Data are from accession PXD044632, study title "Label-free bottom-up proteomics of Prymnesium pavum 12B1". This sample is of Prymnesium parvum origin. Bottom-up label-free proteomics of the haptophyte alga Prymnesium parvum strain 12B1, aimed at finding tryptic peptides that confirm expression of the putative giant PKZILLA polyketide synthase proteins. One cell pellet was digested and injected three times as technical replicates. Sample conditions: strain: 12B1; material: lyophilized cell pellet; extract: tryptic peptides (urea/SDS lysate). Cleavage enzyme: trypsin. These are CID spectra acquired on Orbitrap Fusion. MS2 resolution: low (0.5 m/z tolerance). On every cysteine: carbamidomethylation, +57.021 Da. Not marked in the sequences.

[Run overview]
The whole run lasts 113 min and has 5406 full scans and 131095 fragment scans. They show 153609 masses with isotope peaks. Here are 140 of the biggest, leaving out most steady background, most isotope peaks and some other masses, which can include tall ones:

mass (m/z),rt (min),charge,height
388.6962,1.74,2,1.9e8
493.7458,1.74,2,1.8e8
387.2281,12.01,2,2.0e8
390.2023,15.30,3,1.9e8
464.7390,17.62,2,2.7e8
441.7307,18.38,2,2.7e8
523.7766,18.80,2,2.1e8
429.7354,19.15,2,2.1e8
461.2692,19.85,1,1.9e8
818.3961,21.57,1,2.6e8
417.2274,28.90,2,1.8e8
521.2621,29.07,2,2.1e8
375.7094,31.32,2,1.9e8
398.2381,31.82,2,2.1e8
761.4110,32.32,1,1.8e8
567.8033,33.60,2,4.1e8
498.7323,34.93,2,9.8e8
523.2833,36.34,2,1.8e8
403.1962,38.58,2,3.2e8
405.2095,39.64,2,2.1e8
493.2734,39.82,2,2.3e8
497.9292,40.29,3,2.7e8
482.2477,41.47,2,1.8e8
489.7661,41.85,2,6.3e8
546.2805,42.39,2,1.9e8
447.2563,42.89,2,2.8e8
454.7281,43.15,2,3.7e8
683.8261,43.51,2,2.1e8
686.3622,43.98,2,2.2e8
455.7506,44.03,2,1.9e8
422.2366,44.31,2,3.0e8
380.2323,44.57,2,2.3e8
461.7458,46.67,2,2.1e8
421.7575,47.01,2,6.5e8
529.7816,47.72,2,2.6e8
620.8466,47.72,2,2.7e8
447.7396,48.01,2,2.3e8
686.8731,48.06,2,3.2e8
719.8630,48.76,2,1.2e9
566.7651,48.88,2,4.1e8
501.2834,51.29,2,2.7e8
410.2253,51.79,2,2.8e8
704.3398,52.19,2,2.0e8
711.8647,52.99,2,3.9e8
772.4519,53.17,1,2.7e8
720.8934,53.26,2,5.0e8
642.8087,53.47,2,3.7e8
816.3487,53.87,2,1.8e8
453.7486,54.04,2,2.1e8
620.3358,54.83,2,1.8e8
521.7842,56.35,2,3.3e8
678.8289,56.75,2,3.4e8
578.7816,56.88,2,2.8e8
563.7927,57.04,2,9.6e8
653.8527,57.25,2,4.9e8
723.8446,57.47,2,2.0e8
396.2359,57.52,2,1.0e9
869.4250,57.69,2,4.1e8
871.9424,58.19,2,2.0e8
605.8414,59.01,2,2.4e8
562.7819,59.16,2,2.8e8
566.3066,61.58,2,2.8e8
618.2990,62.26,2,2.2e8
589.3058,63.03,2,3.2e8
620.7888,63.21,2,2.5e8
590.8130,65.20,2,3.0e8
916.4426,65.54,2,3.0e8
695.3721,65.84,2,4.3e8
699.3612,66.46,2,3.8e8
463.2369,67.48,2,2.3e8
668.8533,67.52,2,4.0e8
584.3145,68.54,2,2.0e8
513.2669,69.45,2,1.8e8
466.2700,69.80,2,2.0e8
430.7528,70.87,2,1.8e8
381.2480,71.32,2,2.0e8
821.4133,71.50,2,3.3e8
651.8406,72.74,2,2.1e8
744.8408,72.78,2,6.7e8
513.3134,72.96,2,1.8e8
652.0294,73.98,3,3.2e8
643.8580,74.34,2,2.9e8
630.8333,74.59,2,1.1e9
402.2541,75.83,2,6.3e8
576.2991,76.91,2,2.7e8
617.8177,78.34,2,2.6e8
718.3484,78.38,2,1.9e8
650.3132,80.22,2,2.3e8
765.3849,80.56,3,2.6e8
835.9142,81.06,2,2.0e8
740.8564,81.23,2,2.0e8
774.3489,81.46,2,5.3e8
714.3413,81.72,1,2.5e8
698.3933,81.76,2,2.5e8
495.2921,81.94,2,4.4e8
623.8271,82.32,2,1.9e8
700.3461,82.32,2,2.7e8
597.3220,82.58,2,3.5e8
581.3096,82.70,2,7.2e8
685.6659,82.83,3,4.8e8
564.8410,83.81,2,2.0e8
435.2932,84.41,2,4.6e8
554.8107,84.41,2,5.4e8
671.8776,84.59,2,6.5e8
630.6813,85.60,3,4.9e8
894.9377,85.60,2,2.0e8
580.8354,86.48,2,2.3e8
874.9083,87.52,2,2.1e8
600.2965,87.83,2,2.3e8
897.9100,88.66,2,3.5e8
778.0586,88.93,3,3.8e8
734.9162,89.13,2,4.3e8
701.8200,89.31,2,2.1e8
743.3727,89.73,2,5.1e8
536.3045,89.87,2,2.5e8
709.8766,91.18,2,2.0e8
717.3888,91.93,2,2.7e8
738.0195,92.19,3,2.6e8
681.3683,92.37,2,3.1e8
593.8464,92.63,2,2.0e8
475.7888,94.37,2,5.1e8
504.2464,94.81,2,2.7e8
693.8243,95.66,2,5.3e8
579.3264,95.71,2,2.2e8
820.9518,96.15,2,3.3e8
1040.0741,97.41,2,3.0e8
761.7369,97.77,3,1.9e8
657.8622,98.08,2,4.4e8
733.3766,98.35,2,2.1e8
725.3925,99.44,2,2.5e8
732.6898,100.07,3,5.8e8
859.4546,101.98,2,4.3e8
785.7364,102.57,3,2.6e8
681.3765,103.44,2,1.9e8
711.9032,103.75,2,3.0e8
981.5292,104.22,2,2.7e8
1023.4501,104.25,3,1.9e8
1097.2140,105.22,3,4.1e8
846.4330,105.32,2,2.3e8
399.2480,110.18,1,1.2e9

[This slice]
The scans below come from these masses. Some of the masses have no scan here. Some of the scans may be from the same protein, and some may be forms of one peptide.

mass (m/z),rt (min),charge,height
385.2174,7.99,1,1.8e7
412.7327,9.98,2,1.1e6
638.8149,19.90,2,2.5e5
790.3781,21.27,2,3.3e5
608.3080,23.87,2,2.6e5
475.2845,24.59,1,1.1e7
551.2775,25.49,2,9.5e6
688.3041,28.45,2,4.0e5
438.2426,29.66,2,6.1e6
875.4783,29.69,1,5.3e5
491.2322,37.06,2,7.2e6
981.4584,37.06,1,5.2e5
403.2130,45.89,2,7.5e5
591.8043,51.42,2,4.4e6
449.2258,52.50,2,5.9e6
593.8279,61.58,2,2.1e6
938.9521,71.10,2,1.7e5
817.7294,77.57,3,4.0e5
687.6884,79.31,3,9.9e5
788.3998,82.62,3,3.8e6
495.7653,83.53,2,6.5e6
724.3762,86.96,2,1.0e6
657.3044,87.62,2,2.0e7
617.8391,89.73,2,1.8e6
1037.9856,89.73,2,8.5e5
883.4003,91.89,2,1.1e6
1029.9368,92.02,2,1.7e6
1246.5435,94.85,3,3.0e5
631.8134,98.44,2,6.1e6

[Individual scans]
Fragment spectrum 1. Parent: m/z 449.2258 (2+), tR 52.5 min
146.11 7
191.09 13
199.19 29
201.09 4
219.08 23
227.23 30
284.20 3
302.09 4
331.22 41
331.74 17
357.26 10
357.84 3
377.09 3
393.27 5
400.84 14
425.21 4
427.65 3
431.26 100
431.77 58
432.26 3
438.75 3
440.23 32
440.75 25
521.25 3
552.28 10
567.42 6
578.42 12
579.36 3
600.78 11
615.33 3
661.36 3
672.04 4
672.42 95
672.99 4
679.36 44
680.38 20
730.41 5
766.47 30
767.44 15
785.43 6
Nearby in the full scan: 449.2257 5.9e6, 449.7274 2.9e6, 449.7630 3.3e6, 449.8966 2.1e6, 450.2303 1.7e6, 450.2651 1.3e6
Match: MSTGFNIK
Est. probability: 99%
From: Proteasome subunit beta (AB1Y20_012912, A0AB34IJ72)
Assignments: {"191.09": "a2", "201.09": "b2-H2O", "219.08": "b2", "302.09": "b3-H2O", "357.26": "y3-NH3", "377.09": "b4", "440.23": "parent-H2O++", "521.25": "y4", "578.42": "y5", "579.36": "y5 13C", "661.36": "y6-H2O", "679.36": "y6", "680.38": "y6 13C", "766.47": "y7", "767.44": "y7 13C"}

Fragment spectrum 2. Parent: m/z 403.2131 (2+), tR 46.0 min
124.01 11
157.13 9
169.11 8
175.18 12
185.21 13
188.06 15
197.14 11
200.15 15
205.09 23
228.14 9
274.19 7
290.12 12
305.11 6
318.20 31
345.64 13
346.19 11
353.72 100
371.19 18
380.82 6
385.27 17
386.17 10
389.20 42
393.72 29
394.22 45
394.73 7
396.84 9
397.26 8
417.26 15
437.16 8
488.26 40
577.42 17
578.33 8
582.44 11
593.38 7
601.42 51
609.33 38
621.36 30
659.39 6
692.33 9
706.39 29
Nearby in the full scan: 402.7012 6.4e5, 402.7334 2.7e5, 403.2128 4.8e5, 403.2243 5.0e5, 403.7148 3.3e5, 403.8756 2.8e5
Match: GM[+15.9949]LVVDR
Est. probability: 90%
Assignments: {"157.13": "y1-H2O", "175.18": "y1", "205.09": "b2", "290.12": "y2 or a3", "318.20": "b3", "371.19": "y3-H2O", "389.20": "y3", "394.22": "parent-H2O++", "417.26": "b4", "488.26": "y4", "601.42": "y5"}

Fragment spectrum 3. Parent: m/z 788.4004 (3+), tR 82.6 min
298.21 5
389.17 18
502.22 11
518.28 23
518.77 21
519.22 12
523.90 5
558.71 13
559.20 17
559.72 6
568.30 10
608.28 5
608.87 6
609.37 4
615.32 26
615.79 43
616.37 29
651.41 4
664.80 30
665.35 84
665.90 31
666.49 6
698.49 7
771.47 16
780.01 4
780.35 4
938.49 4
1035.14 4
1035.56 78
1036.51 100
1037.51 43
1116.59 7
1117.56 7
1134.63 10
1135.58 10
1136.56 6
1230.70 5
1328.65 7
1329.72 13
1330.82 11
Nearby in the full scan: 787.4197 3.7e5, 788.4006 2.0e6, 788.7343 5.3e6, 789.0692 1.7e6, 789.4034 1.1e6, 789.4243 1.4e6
Match: ALHDQPVVNAAIVPGGDEIEYR
Est. probability: 60%
From: dihydrolipoyllysine-residue succinyltransferase (AB1Y20_022056, A0AB34JFR1), if the peptide is right
Assignments: {"518.28": "y9++", "559.20": "b11++", "615.79": "b12++", "665.35": "b13++", "938.49": "y8", "1035.56": "y9", "1117.56": "y10-NH3", "1134.63": "y10", "1230.70": "y11-NH3", "1328.65": "b13"}

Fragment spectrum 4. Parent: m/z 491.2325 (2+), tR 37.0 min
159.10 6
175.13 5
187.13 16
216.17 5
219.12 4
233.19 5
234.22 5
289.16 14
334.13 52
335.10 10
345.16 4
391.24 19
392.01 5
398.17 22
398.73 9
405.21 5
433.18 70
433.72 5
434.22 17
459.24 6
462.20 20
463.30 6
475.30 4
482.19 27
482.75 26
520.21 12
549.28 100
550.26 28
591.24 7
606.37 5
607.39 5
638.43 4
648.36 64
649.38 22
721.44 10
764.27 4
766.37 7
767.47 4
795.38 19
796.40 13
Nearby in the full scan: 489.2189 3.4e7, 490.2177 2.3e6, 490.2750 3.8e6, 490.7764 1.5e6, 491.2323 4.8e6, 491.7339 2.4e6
Match: DAFVSASER
Est. probability: 99%
From: Proteasome subunit beta (AB1Y20_012912, A0AB34IJ72)
Assignments: {"159.10": "a2", "175.13": "y1", "187.13": "b2", "334.13": "b3", "391.24": "y3", "398.17": "y7++", "405.21": "a4", "433.18": "b4", "433.72": "y8++", "462.20": "y4", "463.30": "y4 13C", "482.19": "parent-H2O++", "520.21": "b5", "549.28": "y5", "550.26": "y5 13C", "591.24": "b6", "648.36": "y6", "649.38": "y6 13C", "795.38": "y7"}

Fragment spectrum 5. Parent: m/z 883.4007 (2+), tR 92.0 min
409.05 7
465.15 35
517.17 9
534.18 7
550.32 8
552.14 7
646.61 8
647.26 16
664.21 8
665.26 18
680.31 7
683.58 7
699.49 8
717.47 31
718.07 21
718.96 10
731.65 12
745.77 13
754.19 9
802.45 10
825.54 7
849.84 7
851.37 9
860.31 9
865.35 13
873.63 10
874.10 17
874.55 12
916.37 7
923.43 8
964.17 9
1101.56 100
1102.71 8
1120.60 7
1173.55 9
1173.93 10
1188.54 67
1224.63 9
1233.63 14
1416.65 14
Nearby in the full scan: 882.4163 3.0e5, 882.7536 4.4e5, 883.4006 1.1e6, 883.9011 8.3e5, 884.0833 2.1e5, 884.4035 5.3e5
Match: YWDISPSDGVLNDER
Est. probability: 99%
From: Polycystin cation channel PKD1/PKD2 domain-containing protein (AB1Y20_016555, A0AB34IBN8)
Assignments: {"465.15": "b3", "550.32": "a4", "647.26": "b5-H2O", "665.26": "b5", "802.45": "y7", "874.55": "parent-H2O++", "964.17": "b8", "1101.56": "y10", "1102.71": "y10 13C", "1120.60": "b10", "1188.54": "y11", "1233.63": "b11", "1416.65": "y13"}

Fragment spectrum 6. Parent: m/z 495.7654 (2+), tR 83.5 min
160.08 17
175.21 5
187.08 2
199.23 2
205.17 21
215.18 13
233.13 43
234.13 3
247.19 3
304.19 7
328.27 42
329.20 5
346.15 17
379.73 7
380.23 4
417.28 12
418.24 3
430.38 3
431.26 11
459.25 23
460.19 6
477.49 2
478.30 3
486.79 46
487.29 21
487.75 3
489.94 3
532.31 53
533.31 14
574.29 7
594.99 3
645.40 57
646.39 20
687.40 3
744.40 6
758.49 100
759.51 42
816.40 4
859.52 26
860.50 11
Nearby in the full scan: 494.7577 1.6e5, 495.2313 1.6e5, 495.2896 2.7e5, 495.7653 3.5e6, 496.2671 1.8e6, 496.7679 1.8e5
Match: MTLLDIER
Est. probability: 99%
From: dihydrolipoyllysine-residue succinyltransferase (AB1Y20_022056, A0AB34JFR1)
Assignments: {"175.21": "y1", "205.17": "a2", "215.18": "b2-H2O", "233.13": "b2", "304.19": "y2", "328.27": "b3-H2O", "346.15": "b3", "379.73": "y6++", "417.28": "y3", "418.24": "y3 13C", "430.38": "y7++", "431.26": "a4", "459.25": "b4", "460.19": "b4 13C", "486.79": "parent-H2O++", "532.31": "y4", "533.31": "y4 13C", "574.29": "b5", "645.40": "y5", "646.39": "y5 13C", "687.40": "b6", "758.49": "y6", "759.51": "y6 13C", "816.40": "b7", "859.52": "y7", "860.50": "y7 13C"}

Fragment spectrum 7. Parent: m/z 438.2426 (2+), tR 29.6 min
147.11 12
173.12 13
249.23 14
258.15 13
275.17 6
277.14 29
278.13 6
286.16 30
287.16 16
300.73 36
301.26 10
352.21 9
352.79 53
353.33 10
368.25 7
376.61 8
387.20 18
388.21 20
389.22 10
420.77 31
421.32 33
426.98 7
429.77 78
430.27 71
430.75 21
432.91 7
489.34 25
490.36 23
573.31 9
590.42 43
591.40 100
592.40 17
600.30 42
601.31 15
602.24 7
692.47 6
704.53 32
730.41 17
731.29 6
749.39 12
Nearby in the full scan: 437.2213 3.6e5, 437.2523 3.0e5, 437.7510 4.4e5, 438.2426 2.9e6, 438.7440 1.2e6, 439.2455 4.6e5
Match: GDITTLQK
Est. probability: 99%
From: Proteasome subunit beta (AB1Y20_012912, A0AB34IJ72)
Assignments: {"147.11": "y1", "173.12": "b2", "258.15": "a3 or y2-NH3", "275.17": "y2", "286.16": "b3", "352.21": "y6++", "387.20": "b4", "388.21": "y3", "489.34": "y4", "573.31": "y5-NH3 or a6", "590.42": "y5"}

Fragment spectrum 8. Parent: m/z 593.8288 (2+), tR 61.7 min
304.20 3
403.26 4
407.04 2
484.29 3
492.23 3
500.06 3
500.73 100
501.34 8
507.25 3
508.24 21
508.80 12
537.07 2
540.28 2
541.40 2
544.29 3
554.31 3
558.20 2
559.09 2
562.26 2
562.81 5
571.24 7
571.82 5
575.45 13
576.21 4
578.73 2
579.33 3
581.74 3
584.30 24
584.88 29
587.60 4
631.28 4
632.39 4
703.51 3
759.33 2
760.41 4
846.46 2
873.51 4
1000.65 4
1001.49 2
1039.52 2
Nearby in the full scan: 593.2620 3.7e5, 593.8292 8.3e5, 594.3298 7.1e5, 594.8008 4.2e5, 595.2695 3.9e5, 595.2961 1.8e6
Match: no confident match

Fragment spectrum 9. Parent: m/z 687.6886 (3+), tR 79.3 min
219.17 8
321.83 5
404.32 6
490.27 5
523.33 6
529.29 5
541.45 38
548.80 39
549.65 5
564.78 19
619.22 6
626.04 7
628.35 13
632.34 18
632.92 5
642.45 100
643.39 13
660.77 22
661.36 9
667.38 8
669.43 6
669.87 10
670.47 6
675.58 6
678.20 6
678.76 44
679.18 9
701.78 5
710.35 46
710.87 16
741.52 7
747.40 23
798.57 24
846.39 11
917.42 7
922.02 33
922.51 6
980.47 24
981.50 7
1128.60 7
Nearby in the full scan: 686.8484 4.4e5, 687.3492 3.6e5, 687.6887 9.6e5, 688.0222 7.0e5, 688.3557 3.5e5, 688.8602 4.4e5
Match: FAEYRPDTPGEGVPVLVSK
Est. probability: 90%
From: N-acetyltransferase domain-containing protein (AB1Y20_003343, A0AB34JE80)
Assignments: {"219.17": "b2", "321.83": "y6++", "541.45": "y11++", "632.34": "b11++", "642.45": "y6", "643.39": "y6 13C", "660.77": "b12++", "667.38": "b5", "710.35": "b13++", "741.52": "y7", "747.40": "b6-NH3", "798.57": "y8", "922.02": "y17++", "980.47": "b8", "981.50": "b8 13C"}

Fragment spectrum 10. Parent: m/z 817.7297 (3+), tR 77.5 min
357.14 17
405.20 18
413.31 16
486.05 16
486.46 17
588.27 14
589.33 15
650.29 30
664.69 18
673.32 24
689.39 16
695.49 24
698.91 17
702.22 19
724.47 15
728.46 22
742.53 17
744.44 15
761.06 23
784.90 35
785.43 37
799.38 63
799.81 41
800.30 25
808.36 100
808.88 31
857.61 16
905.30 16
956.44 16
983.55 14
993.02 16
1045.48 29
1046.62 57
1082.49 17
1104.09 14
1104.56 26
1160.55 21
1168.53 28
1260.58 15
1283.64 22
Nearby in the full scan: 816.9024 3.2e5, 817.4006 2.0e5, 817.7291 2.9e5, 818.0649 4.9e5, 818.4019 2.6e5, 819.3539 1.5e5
Match: VEEAKLDPQDASPDVELEPVDR
Est. probability: 90%
From: N-acetyltransferase domain-containing protein (AB1Y20_003343, A0AB34JE80)
Assignments: {"698.91": "y19+++", "728.46": "y6", "784.90": "y21+++ or y14++", "857.61": "y7", "956.44": "y8", "983.55": "b18++", "1168.53": "y10", "1283.64": "b12"}

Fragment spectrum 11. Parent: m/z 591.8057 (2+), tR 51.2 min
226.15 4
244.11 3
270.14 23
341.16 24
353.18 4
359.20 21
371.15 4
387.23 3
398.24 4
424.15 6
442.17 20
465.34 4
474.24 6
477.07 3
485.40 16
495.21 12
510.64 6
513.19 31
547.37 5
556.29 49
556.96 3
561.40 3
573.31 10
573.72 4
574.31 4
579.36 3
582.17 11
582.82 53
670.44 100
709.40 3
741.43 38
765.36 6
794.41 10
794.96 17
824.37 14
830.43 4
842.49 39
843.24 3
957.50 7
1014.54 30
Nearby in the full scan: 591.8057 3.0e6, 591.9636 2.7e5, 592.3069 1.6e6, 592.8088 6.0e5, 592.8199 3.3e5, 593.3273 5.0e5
Match: APGDTAPVDLAR
Est. probability: 99%
From: Cysteinyl-tRNA ligase anticodon binding domain-containing protein (AB1Y20_023427, A0AB34JGZ5)
Assignments: {"226.15": "b3", "341.16": "b4", "359.20": "y3", "371.15": "y7++", "424.15": "b5-H2O", "442.17": "b5", "474.24": "y4", "495.21": "b6-H2O", "513.19": "b6", "547.37": "y11-H2O++", "556.29": "y11++ or y5-NH3", "573.31": "y5", "582.82": "parent-H2O++", "670.44": "y6", "709.40": "b8", "741.43": "y7", "824.37": "b9", "842.49": "y8", "957.50": "y9", "1014.54": "y10"}

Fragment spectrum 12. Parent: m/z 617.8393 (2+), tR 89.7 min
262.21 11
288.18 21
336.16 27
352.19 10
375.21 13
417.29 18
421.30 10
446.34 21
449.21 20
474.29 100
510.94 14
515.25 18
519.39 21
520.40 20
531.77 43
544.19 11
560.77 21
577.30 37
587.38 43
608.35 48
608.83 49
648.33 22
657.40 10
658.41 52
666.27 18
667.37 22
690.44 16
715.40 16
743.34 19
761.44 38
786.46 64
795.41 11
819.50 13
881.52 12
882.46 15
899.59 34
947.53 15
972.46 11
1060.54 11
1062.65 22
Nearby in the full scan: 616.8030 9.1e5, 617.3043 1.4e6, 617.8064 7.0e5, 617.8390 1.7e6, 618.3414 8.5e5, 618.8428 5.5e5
Match: TAYLQALGELR
Est. probability: 99%
From: Polycystin cation channel PKD1/PKD2 domain-containing protein (AB1Y20_016555, A0AB34IBN8)
Assignments: {"288.18": "y2", "336.16": "b3", "417.29": "y3", "421.30": "a4", "449.21": "b4", "474.29": "y4", "531.77": "y9++", "577.30": "b5", "587.38": "y5", "608.83": "parent-H2O++", "648.33": "b6", "658.41": "y6", "743.34": "b7-H2O", "761.44": "b7", "786.46": "y7", "881.52": "y8-H2O", "899.59": "y8", "947.53": "b9", "1060.54": "b10", "1062.65": "y9"}

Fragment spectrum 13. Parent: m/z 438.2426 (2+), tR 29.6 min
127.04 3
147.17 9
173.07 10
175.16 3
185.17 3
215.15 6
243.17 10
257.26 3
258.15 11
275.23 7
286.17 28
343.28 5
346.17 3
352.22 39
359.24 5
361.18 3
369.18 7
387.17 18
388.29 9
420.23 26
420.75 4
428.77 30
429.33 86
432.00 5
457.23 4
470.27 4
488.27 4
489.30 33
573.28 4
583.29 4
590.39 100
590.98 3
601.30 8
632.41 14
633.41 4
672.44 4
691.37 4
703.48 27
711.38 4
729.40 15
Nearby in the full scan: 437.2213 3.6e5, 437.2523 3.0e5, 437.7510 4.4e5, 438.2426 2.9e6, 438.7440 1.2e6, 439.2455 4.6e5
Same precursor as scan 7 and at about the same time. The peaks in common include scan 7's b3, b4, y1, y2, y3, y4, y5 and y6++.
Match: GDITTLQK
Est. probability: 99%
From: Proteasome subunit beta (AB1Y20_012912, A0AB34IJ72)
Assignments: {"147.17": "y1", "173.07": "b2", "257.26": "y2-H2O", "258.15": "a3 or y2-NH3", "275.23": "y2", "286.17": "b3", "352.22": "y6++", "359.24": "a4", "369.18": "b4-H2O", "387.17": "b4", "388.29": "y3", "429.33": "parent-H2O++", "470.27": "b5-H2O", "488.27": "b5", "489.30": "y4", "583.29": "b6-H2O", "590.39": "y5", "601.30": "b6", "703.48": "y6", "711.38": "b7-H2O", "729.40": "b7"}

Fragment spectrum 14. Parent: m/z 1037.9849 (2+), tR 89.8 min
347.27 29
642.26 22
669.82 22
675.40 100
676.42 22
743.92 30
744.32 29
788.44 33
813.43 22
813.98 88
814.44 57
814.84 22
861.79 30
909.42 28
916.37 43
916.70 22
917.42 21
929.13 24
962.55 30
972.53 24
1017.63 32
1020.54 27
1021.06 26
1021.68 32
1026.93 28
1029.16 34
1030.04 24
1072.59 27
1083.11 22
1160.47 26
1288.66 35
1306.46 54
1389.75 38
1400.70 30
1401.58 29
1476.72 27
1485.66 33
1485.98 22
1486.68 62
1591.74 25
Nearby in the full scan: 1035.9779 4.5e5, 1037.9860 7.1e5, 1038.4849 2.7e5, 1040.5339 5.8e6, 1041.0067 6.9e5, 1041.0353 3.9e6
Match: VAAELDGLCDDGAITNIDGR
Est. probability: 90%
From: Subtilisin (AB1Y20_009068, A0AB34K398)
Assignments: {"347.27": "y3", "675.40": "y6", "676.42": "y6 13C", "788.44": "y7", "916.37": "y9", "1029.16": "parent-H2O++", "1306.46": "y12", "1400.70": "b14", "1401.58": "b14 13C", "1476.72": "y14", "1591.74": "y15"}

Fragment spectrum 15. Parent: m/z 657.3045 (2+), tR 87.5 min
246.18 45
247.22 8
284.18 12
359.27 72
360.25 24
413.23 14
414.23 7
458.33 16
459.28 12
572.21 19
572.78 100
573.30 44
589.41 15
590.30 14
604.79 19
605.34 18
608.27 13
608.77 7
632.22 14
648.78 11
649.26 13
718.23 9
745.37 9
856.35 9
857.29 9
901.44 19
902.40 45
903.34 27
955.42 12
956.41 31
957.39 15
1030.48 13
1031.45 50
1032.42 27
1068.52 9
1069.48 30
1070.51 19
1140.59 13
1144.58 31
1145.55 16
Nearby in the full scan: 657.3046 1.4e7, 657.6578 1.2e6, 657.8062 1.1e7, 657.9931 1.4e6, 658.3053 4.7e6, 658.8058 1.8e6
Match: no confident match

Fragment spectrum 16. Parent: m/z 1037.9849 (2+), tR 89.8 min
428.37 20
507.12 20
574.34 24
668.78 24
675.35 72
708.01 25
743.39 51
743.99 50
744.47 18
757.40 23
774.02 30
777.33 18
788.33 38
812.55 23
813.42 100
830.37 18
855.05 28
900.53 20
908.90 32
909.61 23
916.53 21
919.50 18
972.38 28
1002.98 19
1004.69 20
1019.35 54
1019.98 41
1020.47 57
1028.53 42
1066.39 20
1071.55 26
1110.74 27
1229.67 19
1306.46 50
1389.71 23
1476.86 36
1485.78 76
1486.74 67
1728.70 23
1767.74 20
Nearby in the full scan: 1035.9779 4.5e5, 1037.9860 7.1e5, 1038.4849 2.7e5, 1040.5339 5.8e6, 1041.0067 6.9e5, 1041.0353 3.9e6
The same precursor as scan 14 and at about the same time. Shared peaks include that scan's y6, y7, y9, y12 and y14.
Match: VAAELDGLCDDGAITNIDGR
Est. probability: 90%
From: Subtilisin (AB1Y20_009068, A0AB34K398)
Assignments: {"574.34": "y5", "675.35": "y6", "788.33": "y7", "916.53": "y9", "1028.53": "parent-H2O++", "1306.46": "y12", "1476.86": "y14", "1728.70": "b17"}

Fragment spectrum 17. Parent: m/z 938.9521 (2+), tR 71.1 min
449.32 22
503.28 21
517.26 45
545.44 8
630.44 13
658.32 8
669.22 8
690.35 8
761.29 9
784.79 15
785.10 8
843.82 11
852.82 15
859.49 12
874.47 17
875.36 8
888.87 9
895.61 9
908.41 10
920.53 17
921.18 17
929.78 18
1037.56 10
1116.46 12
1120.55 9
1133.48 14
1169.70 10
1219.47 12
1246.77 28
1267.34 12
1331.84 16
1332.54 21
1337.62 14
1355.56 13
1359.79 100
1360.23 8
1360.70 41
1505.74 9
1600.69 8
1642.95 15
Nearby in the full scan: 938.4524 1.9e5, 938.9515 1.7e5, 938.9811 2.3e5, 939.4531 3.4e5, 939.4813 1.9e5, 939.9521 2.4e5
Match: TAGAAGLDEGCLAQSSLGAK
Est. probability: 90%
From: Uncharacterized protein (AB1Y20_018916, A0AB34JQ28)
Assignments: {"690.35": "y7", "761.29": "y8", "852.82": "y18++", "874.47": "y9", "875.36": "y9 13C", "929.78": "parent-H2O++", "1116.46": "b12", "1505.74": "y15"}

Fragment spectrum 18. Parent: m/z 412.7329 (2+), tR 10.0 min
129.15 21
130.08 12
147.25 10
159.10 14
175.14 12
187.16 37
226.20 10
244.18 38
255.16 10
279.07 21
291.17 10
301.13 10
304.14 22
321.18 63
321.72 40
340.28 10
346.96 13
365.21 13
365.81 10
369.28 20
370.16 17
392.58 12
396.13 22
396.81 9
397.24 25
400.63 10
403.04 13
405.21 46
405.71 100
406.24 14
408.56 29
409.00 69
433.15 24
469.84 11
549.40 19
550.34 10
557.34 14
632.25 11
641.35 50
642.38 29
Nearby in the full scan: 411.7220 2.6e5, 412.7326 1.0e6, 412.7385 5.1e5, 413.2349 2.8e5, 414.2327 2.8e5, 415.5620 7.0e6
Match: unidentified

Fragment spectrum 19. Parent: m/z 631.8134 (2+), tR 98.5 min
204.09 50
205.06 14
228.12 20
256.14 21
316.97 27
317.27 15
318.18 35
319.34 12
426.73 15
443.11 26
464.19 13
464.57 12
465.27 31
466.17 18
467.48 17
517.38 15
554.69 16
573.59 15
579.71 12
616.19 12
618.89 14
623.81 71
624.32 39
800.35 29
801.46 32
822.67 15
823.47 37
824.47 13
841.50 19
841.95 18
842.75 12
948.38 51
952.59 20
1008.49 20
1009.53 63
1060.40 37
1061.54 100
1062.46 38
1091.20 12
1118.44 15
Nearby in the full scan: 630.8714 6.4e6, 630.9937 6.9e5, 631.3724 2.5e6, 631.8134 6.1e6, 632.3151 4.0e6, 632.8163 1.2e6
Match: no peptide assigned

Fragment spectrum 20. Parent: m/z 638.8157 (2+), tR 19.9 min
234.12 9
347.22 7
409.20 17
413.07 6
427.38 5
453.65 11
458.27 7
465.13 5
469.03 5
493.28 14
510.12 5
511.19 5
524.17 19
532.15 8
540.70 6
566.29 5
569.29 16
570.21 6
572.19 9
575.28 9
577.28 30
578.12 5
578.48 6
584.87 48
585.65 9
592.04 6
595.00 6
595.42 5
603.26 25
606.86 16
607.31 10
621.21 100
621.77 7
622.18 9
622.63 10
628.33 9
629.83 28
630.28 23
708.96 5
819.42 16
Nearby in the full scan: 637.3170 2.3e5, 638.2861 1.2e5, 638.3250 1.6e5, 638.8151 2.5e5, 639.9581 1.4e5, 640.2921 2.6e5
Match: AAAEDGGKPASFR
Est. probability: 60%
From: FAM21/CAPZIP domain-containing protein (AB1Y20_021820, A0AB34JN95), if the peptide is right
Assignments: {"409.20": "y3", "458.27": "b5", "532.15": "y10++", "572.19": "b7", "577.28": "y5", "578.12": "y5 13C", "603.26": "y12++", "629.83": "parent-H2O++", "819.42": "y8"}

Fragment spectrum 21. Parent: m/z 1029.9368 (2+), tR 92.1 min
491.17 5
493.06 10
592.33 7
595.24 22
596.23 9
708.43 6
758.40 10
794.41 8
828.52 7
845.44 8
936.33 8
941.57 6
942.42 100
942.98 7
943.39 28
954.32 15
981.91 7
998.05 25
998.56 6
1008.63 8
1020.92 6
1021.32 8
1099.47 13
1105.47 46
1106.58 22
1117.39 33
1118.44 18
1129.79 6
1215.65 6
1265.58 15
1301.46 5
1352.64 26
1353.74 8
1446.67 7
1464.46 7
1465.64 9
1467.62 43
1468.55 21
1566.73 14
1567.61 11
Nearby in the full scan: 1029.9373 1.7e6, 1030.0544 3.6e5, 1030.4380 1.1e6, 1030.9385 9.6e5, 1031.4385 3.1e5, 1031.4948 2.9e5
Match: TDLYVDSCYPSYSFDAR
Est. probability: 99%
From: Polycystin cation channel PKD1/PKD2 domain-containing protein (AB1Y20_016555, A0AB34IBN8)
Assignments: {"491.17": "y4-NH3", "592.33": "b5", "595.24": "y5", "596.23": "y5 13C", "758.40": "y6", "794.41": "b7", "828.52": "y7-NH3", "845.44": "y7", "936.33": "b8-H2O", "942.42": "y8", "954.32": "b8", "1020.92": "parent-H2O++", "1099.47": "b9-H2O", "1105.47": "y9", "1106.58": "y9 13C", "1117.39": "b9", "1118.44": "b9 13C", "1265.58": "y10", "1301.46": "b11", "1352.64": "y11", "1353.74": "y11 13C", "1446.67": "b12-H2O", "1467.62": "y12", "1468.55": "y12 13C", "1566.73": "y13", "1567.61": "y13 13C"}

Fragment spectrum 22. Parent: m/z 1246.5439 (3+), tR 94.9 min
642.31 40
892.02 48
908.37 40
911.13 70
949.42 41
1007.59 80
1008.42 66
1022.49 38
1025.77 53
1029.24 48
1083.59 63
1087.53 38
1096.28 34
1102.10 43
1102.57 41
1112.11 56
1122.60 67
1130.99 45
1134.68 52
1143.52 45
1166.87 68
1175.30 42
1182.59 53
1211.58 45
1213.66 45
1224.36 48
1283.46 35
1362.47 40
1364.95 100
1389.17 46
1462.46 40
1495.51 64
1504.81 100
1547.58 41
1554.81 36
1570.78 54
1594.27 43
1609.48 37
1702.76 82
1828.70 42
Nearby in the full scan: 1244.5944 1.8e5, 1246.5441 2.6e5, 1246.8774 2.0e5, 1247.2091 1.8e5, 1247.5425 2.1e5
Match: VSNDELACAGCLDGAGASHATAIALAGCDEFGNEQGK via the M+1 peak
Est. probability: 90%
From: Subtilisin (AB1Y20_009068, A0AB34K398)
Assignments: {"908.37": "y8", "1029.24": "b21++", "1102.57": "y22++", "1166.87": "y24++", "1213.66": "b25++", "1224.36": "y25++", "1389.17": "y28++", "1462.46": "b14", "1495.51": "y14", "1504.81": "y30++"}

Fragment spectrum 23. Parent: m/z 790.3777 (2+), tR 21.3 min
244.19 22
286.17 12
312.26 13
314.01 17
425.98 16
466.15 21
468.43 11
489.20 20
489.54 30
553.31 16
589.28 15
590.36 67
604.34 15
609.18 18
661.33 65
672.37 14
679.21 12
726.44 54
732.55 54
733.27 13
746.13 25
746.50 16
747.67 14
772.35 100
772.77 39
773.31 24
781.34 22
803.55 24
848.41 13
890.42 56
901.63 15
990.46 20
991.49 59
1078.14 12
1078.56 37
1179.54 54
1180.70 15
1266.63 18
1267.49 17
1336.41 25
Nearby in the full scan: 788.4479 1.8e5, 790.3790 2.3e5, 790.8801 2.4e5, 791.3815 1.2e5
Match: GAGGASTSTSAAATSSAPK
Est. probability: 99%
From: WW domain-containing protein (AB1Y20_020299, A0AB34JUB1)
Assignments: {"244.19": "y2", "286.17": "a5", "314.01": "b5", "489.54": "y5", "589.28": "b8", "590.36": "y6", "661.33": "y7", "672.37": "b9-H2O", "726.44": "y17++", "732.55": "y8", "781.34": "parent-H2O++", "803.55": "y9", "848.41": "b11", "890.42": "y10", "990.46": "b13", "991.49": "y11", "1078.56": "y12", "1179.54": "y13", "1180.70": "y13 13C", "1266.63": "y14", "1267.49": "y14 13C", "1336.41": "b17"}

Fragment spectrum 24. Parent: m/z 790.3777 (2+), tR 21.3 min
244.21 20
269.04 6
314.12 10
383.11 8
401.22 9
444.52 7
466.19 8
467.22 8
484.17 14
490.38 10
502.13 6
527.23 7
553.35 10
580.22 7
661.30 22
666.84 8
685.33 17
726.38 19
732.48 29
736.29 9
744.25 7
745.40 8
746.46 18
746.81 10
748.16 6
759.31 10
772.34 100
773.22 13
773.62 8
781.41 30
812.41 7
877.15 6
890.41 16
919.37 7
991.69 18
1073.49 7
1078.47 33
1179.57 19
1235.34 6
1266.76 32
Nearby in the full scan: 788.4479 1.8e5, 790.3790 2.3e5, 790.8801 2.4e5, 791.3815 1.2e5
The same precursor as scan 23 and at about the same time. The peaks in common include scan 23's y7, y8, y10, y11, y12, y13, y14 and y17++.
Match: GAGGASTSTSAAATSSAPK
Est. probability: 99%
From: WW domain-containing protein (AB1Y20_020299, A0AB34JUB1)
Assignments: {"244.21": "y2", "314.12": "b5", "383.11": "b6-H2O", "401.22": "b6", "484.17": "b7-H2O", "502.13": "b7", "661.30": "y7", "726.38": "y17++", "732.48": "y8", "759.31": "b10-H2O", "781.41": "parent-H2O++", "890.41": "y10", "919.37": "b12", "991.69": "y11", "1073.49": "b14-H2O", "1078.47": "y12", "1179.57": "y13", "1266.76": "y14"}

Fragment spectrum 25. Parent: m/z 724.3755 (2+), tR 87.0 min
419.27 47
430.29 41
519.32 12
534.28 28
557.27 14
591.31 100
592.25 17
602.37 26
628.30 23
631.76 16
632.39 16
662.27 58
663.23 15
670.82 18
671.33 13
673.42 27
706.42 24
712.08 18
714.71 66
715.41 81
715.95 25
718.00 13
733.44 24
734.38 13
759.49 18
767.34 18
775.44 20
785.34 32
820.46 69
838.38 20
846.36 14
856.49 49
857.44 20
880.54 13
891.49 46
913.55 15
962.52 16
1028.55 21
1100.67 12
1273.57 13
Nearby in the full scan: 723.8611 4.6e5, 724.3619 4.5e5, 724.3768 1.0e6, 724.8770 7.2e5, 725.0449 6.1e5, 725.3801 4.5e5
Match: AAELTAAFANAELR
Est. probability: 90%
From: Aminoglycoside phosphotransferase domain-containing protein (AB1Y20_007910, A0AB34IVL6)
Assignments: {"557.27": "b6", "602.37": "y5", "628.30": "b7", "673.42": "y6", "715.41": "parent-H2O++", "775.44": "b8", "820.46": "y7", "846.36": "b9", "891.49": "y8", "962.52": "y9", "1273.57": "b13"}

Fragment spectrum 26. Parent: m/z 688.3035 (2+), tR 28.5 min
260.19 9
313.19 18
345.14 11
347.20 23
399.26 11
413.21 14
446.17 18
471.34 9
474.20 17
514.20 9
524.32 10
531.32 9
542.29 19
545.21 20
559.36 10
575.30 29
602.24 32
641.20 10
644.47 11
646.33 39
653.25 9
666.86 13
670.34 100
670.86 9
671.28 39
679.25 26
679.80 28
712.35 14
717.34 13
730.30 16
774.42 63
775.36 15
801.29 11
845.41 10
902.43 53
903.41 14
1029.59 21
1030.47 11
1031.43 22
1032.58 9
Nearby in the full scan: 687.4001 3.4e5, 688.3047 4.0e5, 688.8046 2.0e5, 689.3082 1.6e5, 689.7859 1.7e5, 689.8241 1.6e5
Match: SGAEEGAGAAEVGDR
Est. probability: 99%
From: FAM21/CAPZIP domain-containing protein (AB1Y20_021820, A0AB34JN95)
Assignments: {"345.14": "b4", "347.20": "y3", "446.17": "y4 or a5", "474.20": "b5", "531.32": "b6", "575.30": "y5", "602.24": "b7", "641.20": "b8-H2O", "646.33": "y6", "679.25": "parent-H2O++", "712.35": "b9-H2O", "717.34": "y7", "730.30": "b9", "774.42": "y8", "775.36": "y8 13C", "801.29": "b10", "845.41": "y9", "902.43": "y10", "903.41": "y10 13C", "1029.59": "b12", "1030.47": "b12 13C", "1031.43": "y11", "1032.58": "y11 13C"}

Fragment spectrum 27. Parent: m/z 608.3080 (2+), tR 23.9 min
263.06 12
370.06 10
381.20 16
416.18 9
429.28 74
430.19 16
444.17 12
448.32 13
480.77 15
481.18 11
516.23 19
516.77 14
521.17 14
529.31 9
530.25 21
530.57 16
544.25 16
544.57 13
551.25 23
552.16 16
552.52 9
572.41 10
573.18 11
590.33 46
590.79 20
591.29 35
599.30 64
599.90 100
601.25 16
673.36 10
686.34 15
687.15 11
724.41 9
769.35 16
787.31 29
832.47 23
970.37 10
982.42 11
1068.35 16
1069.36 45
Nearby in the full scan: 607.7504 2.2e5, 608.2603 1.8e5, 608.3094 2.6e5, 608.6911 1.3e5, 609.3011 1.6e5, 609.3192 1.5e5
Match: ALAQCAATPGQK
Est. probability: 99%
From: Calpain catalytic domain-containing protein (AB1Y20_003686, A0AB34J8D1)
Assignments: {"429.28": "y4", "430.19": "y4 13C", "480.77": "y9++", "516.23": "a5 or y10++", "530.25": "y5", "544.25": "b5", "599.30": "parent-H2O++", "601.25": "y6", "686.34": "b7", "769.35": "b8-H2O", "787.31": "b8", "832.47": "y8", "1069.36": "b11"}

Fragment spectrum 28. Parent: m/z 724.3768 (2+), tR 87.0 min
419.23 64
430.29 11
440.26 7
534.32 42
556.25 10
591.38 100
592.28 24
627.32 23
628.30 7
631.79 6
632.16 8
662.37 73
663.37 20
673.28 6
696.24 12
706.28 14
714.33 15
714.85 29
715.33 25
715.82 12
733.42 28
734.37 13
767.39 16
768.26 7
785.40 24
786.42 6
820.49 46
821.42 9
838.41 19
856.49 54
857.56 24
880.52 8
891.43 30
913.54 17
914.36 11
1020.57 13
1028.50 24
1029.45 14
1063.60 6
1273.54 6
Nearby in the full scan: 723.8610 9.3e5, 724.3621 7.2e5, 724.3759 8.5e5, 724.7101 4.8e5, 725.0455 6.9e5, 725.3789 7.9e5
The same precursor as scan 25 and at about the same time. Shared peaks include that scan's b13, y6, y7 and y8.
Match: AAELTAAFANAELR
Est. probability: 90%
From: Aminoglycoside phosphotransferase domain-containing protein (AB1Y20_007910, A0AB34IVL6)
Assignments: {"673.28": "y6", "715.33": "parent-H2O++", "820.49": "y7", "821.42": "y7 13C", "891.43": "y8", "1063.60": "y10", "1273.54": "b13"}

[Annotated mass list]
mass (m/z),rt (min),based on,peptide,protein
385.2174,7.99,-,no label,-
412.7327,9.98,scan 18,no label,-
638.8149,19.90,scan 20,AAAEDGGKPASFR (uncertain),"FAM21/CAPZIP domain-containing protein (A0AB34JN95), if the peptide is right"
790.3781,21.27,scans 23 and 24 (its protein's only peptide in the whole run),GAGGASTSTSAAATSSAPK,WW domain-containing protein (A0AB34JUB1) (rests on one peptide)
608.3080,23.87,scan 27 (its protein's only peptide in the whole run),ALAQCAATPGQK,Calpain catalytic domain-containing protein (A0AB34J8D1) (rests on one peptide)
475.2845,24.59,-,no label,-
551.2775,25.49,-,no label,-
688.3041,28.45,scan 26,SGAEEGAGAAEVGDR,FAM21/CAPZIP domain-containing protein (A0AB34JN95)
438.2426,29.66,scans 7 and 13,GDITTLQK,Proteasome subunit beta (A0AB34IJ72)
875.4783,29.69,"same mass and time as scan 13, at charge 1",GDITTLQK,Proteasome subunit beta (A0AB34IJ72)
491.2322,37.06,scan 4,DAFVSASER,Proteasome subunit beta (A0AB34IJ72)
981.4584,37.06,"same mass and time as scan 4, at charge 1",DAFVSASER,Proteasome subunit beta (A0AB34IJ72)
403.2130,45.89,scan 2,GM[+15.9949]LVVDR,-
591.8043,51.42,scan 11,APGDTAPVDLAR,Cysteinyl-tRNA ligase anticodon binding domain-containing protein (A0AB34JGZ5)
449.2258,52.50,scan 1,MSTGFNIK,Proteasome subunit beta (A0AB34IJ72)
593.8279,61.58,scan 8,no label,-
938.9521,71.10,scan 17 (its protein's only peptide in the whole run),TAGAAGLDEGCLAQSSLGAK,Uncharacterized protein (A0AB34JQ28) (rests on one peptide)
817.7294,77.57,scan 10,VEEAKLDPQDASPDVELEPVDR,N-acetyltransferase domain-containing protein (A0AB34JE80)
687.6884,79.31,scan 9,FAEYRPDTPGEGVPVLVSK,N-acetyltransferase domain-containing protein (A0AB34JE80)
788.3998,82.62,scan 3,ALHDQPVVNAAIVPGGDEIEYR (uncertain),"dihydrolipoyllysine-residue succinyltransferase (A0AB34JFR1), if the peptide is right"
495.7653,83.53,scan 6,MTLLDIER,dihydrolipoyllysine-residue succinyltransferase (A0AB34JFR1)
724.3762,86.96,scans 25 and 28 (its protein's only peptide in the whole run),AAELTAAFANAELR,Aminoglycoside phosphotransferase domain-containing protein (A0AB34IVL6) (rests on one peptide)
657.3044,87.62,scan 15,no label,-
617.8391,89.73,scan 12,TAYLQALGELR,Polycystin cation channel PKD1/PKD2 domain-containing protein (A0AB34IBN8)
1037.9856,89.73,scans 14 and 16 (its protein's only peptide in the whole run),VAAELDGLCDDGAITNIDGR,Subtilisin (A0AB34K398) (rests on one peptide)
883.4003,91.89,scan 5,YWDISPSDGVLNDER,Polycystin cation channel PKD1/PKD2 domain-containing protein (A0AB34IBN8)
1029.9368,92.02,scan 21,TDLYVDSCYPSYSFDAR,Polycystin cation channel PKD1/PKD2 domain-containing protein (A0AB34IBN8)
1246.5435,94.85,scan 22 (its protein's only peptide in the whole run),VSNDELACAGCLDGAGASHATAIALAGCDEFGNEQGK via the M+1 peak,Subtilisin (A0AB34K398) (rests on one peptide)
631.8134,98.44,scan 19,no label,-

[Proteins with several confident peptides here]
- Scans 1, 4, 7 and 13: 3 peptides of Proteasome subunit beta (AB1Y20_012912, A0AB34IJ72). These scans cover residues 55-62, 85-92 and 208-216 of its 244 residues.
- Scans 5, 12 and 21: 3 peptides of Polycystin cation channel PKD1/PKD2 domain-containing protein (AB1Y20_016555, A0AB34IBN8). These scans cover residues 147-161, 383-399 and 452-462 of its 827 residues.
- Scans 9 and 10: 2 peptides of N-acetyltransferase domain-containing protein (AB1Y20_003343, A0AB34JE80). These scans cover residues 211-232 and 797-815 of its 994 residues.
- Scans 14, 16 and 22: 2 peptides of Subtilisin (AB1Y20_009068, A0AB34K398). These scans cover residues 4-23 and 48-84 of its 112 residues.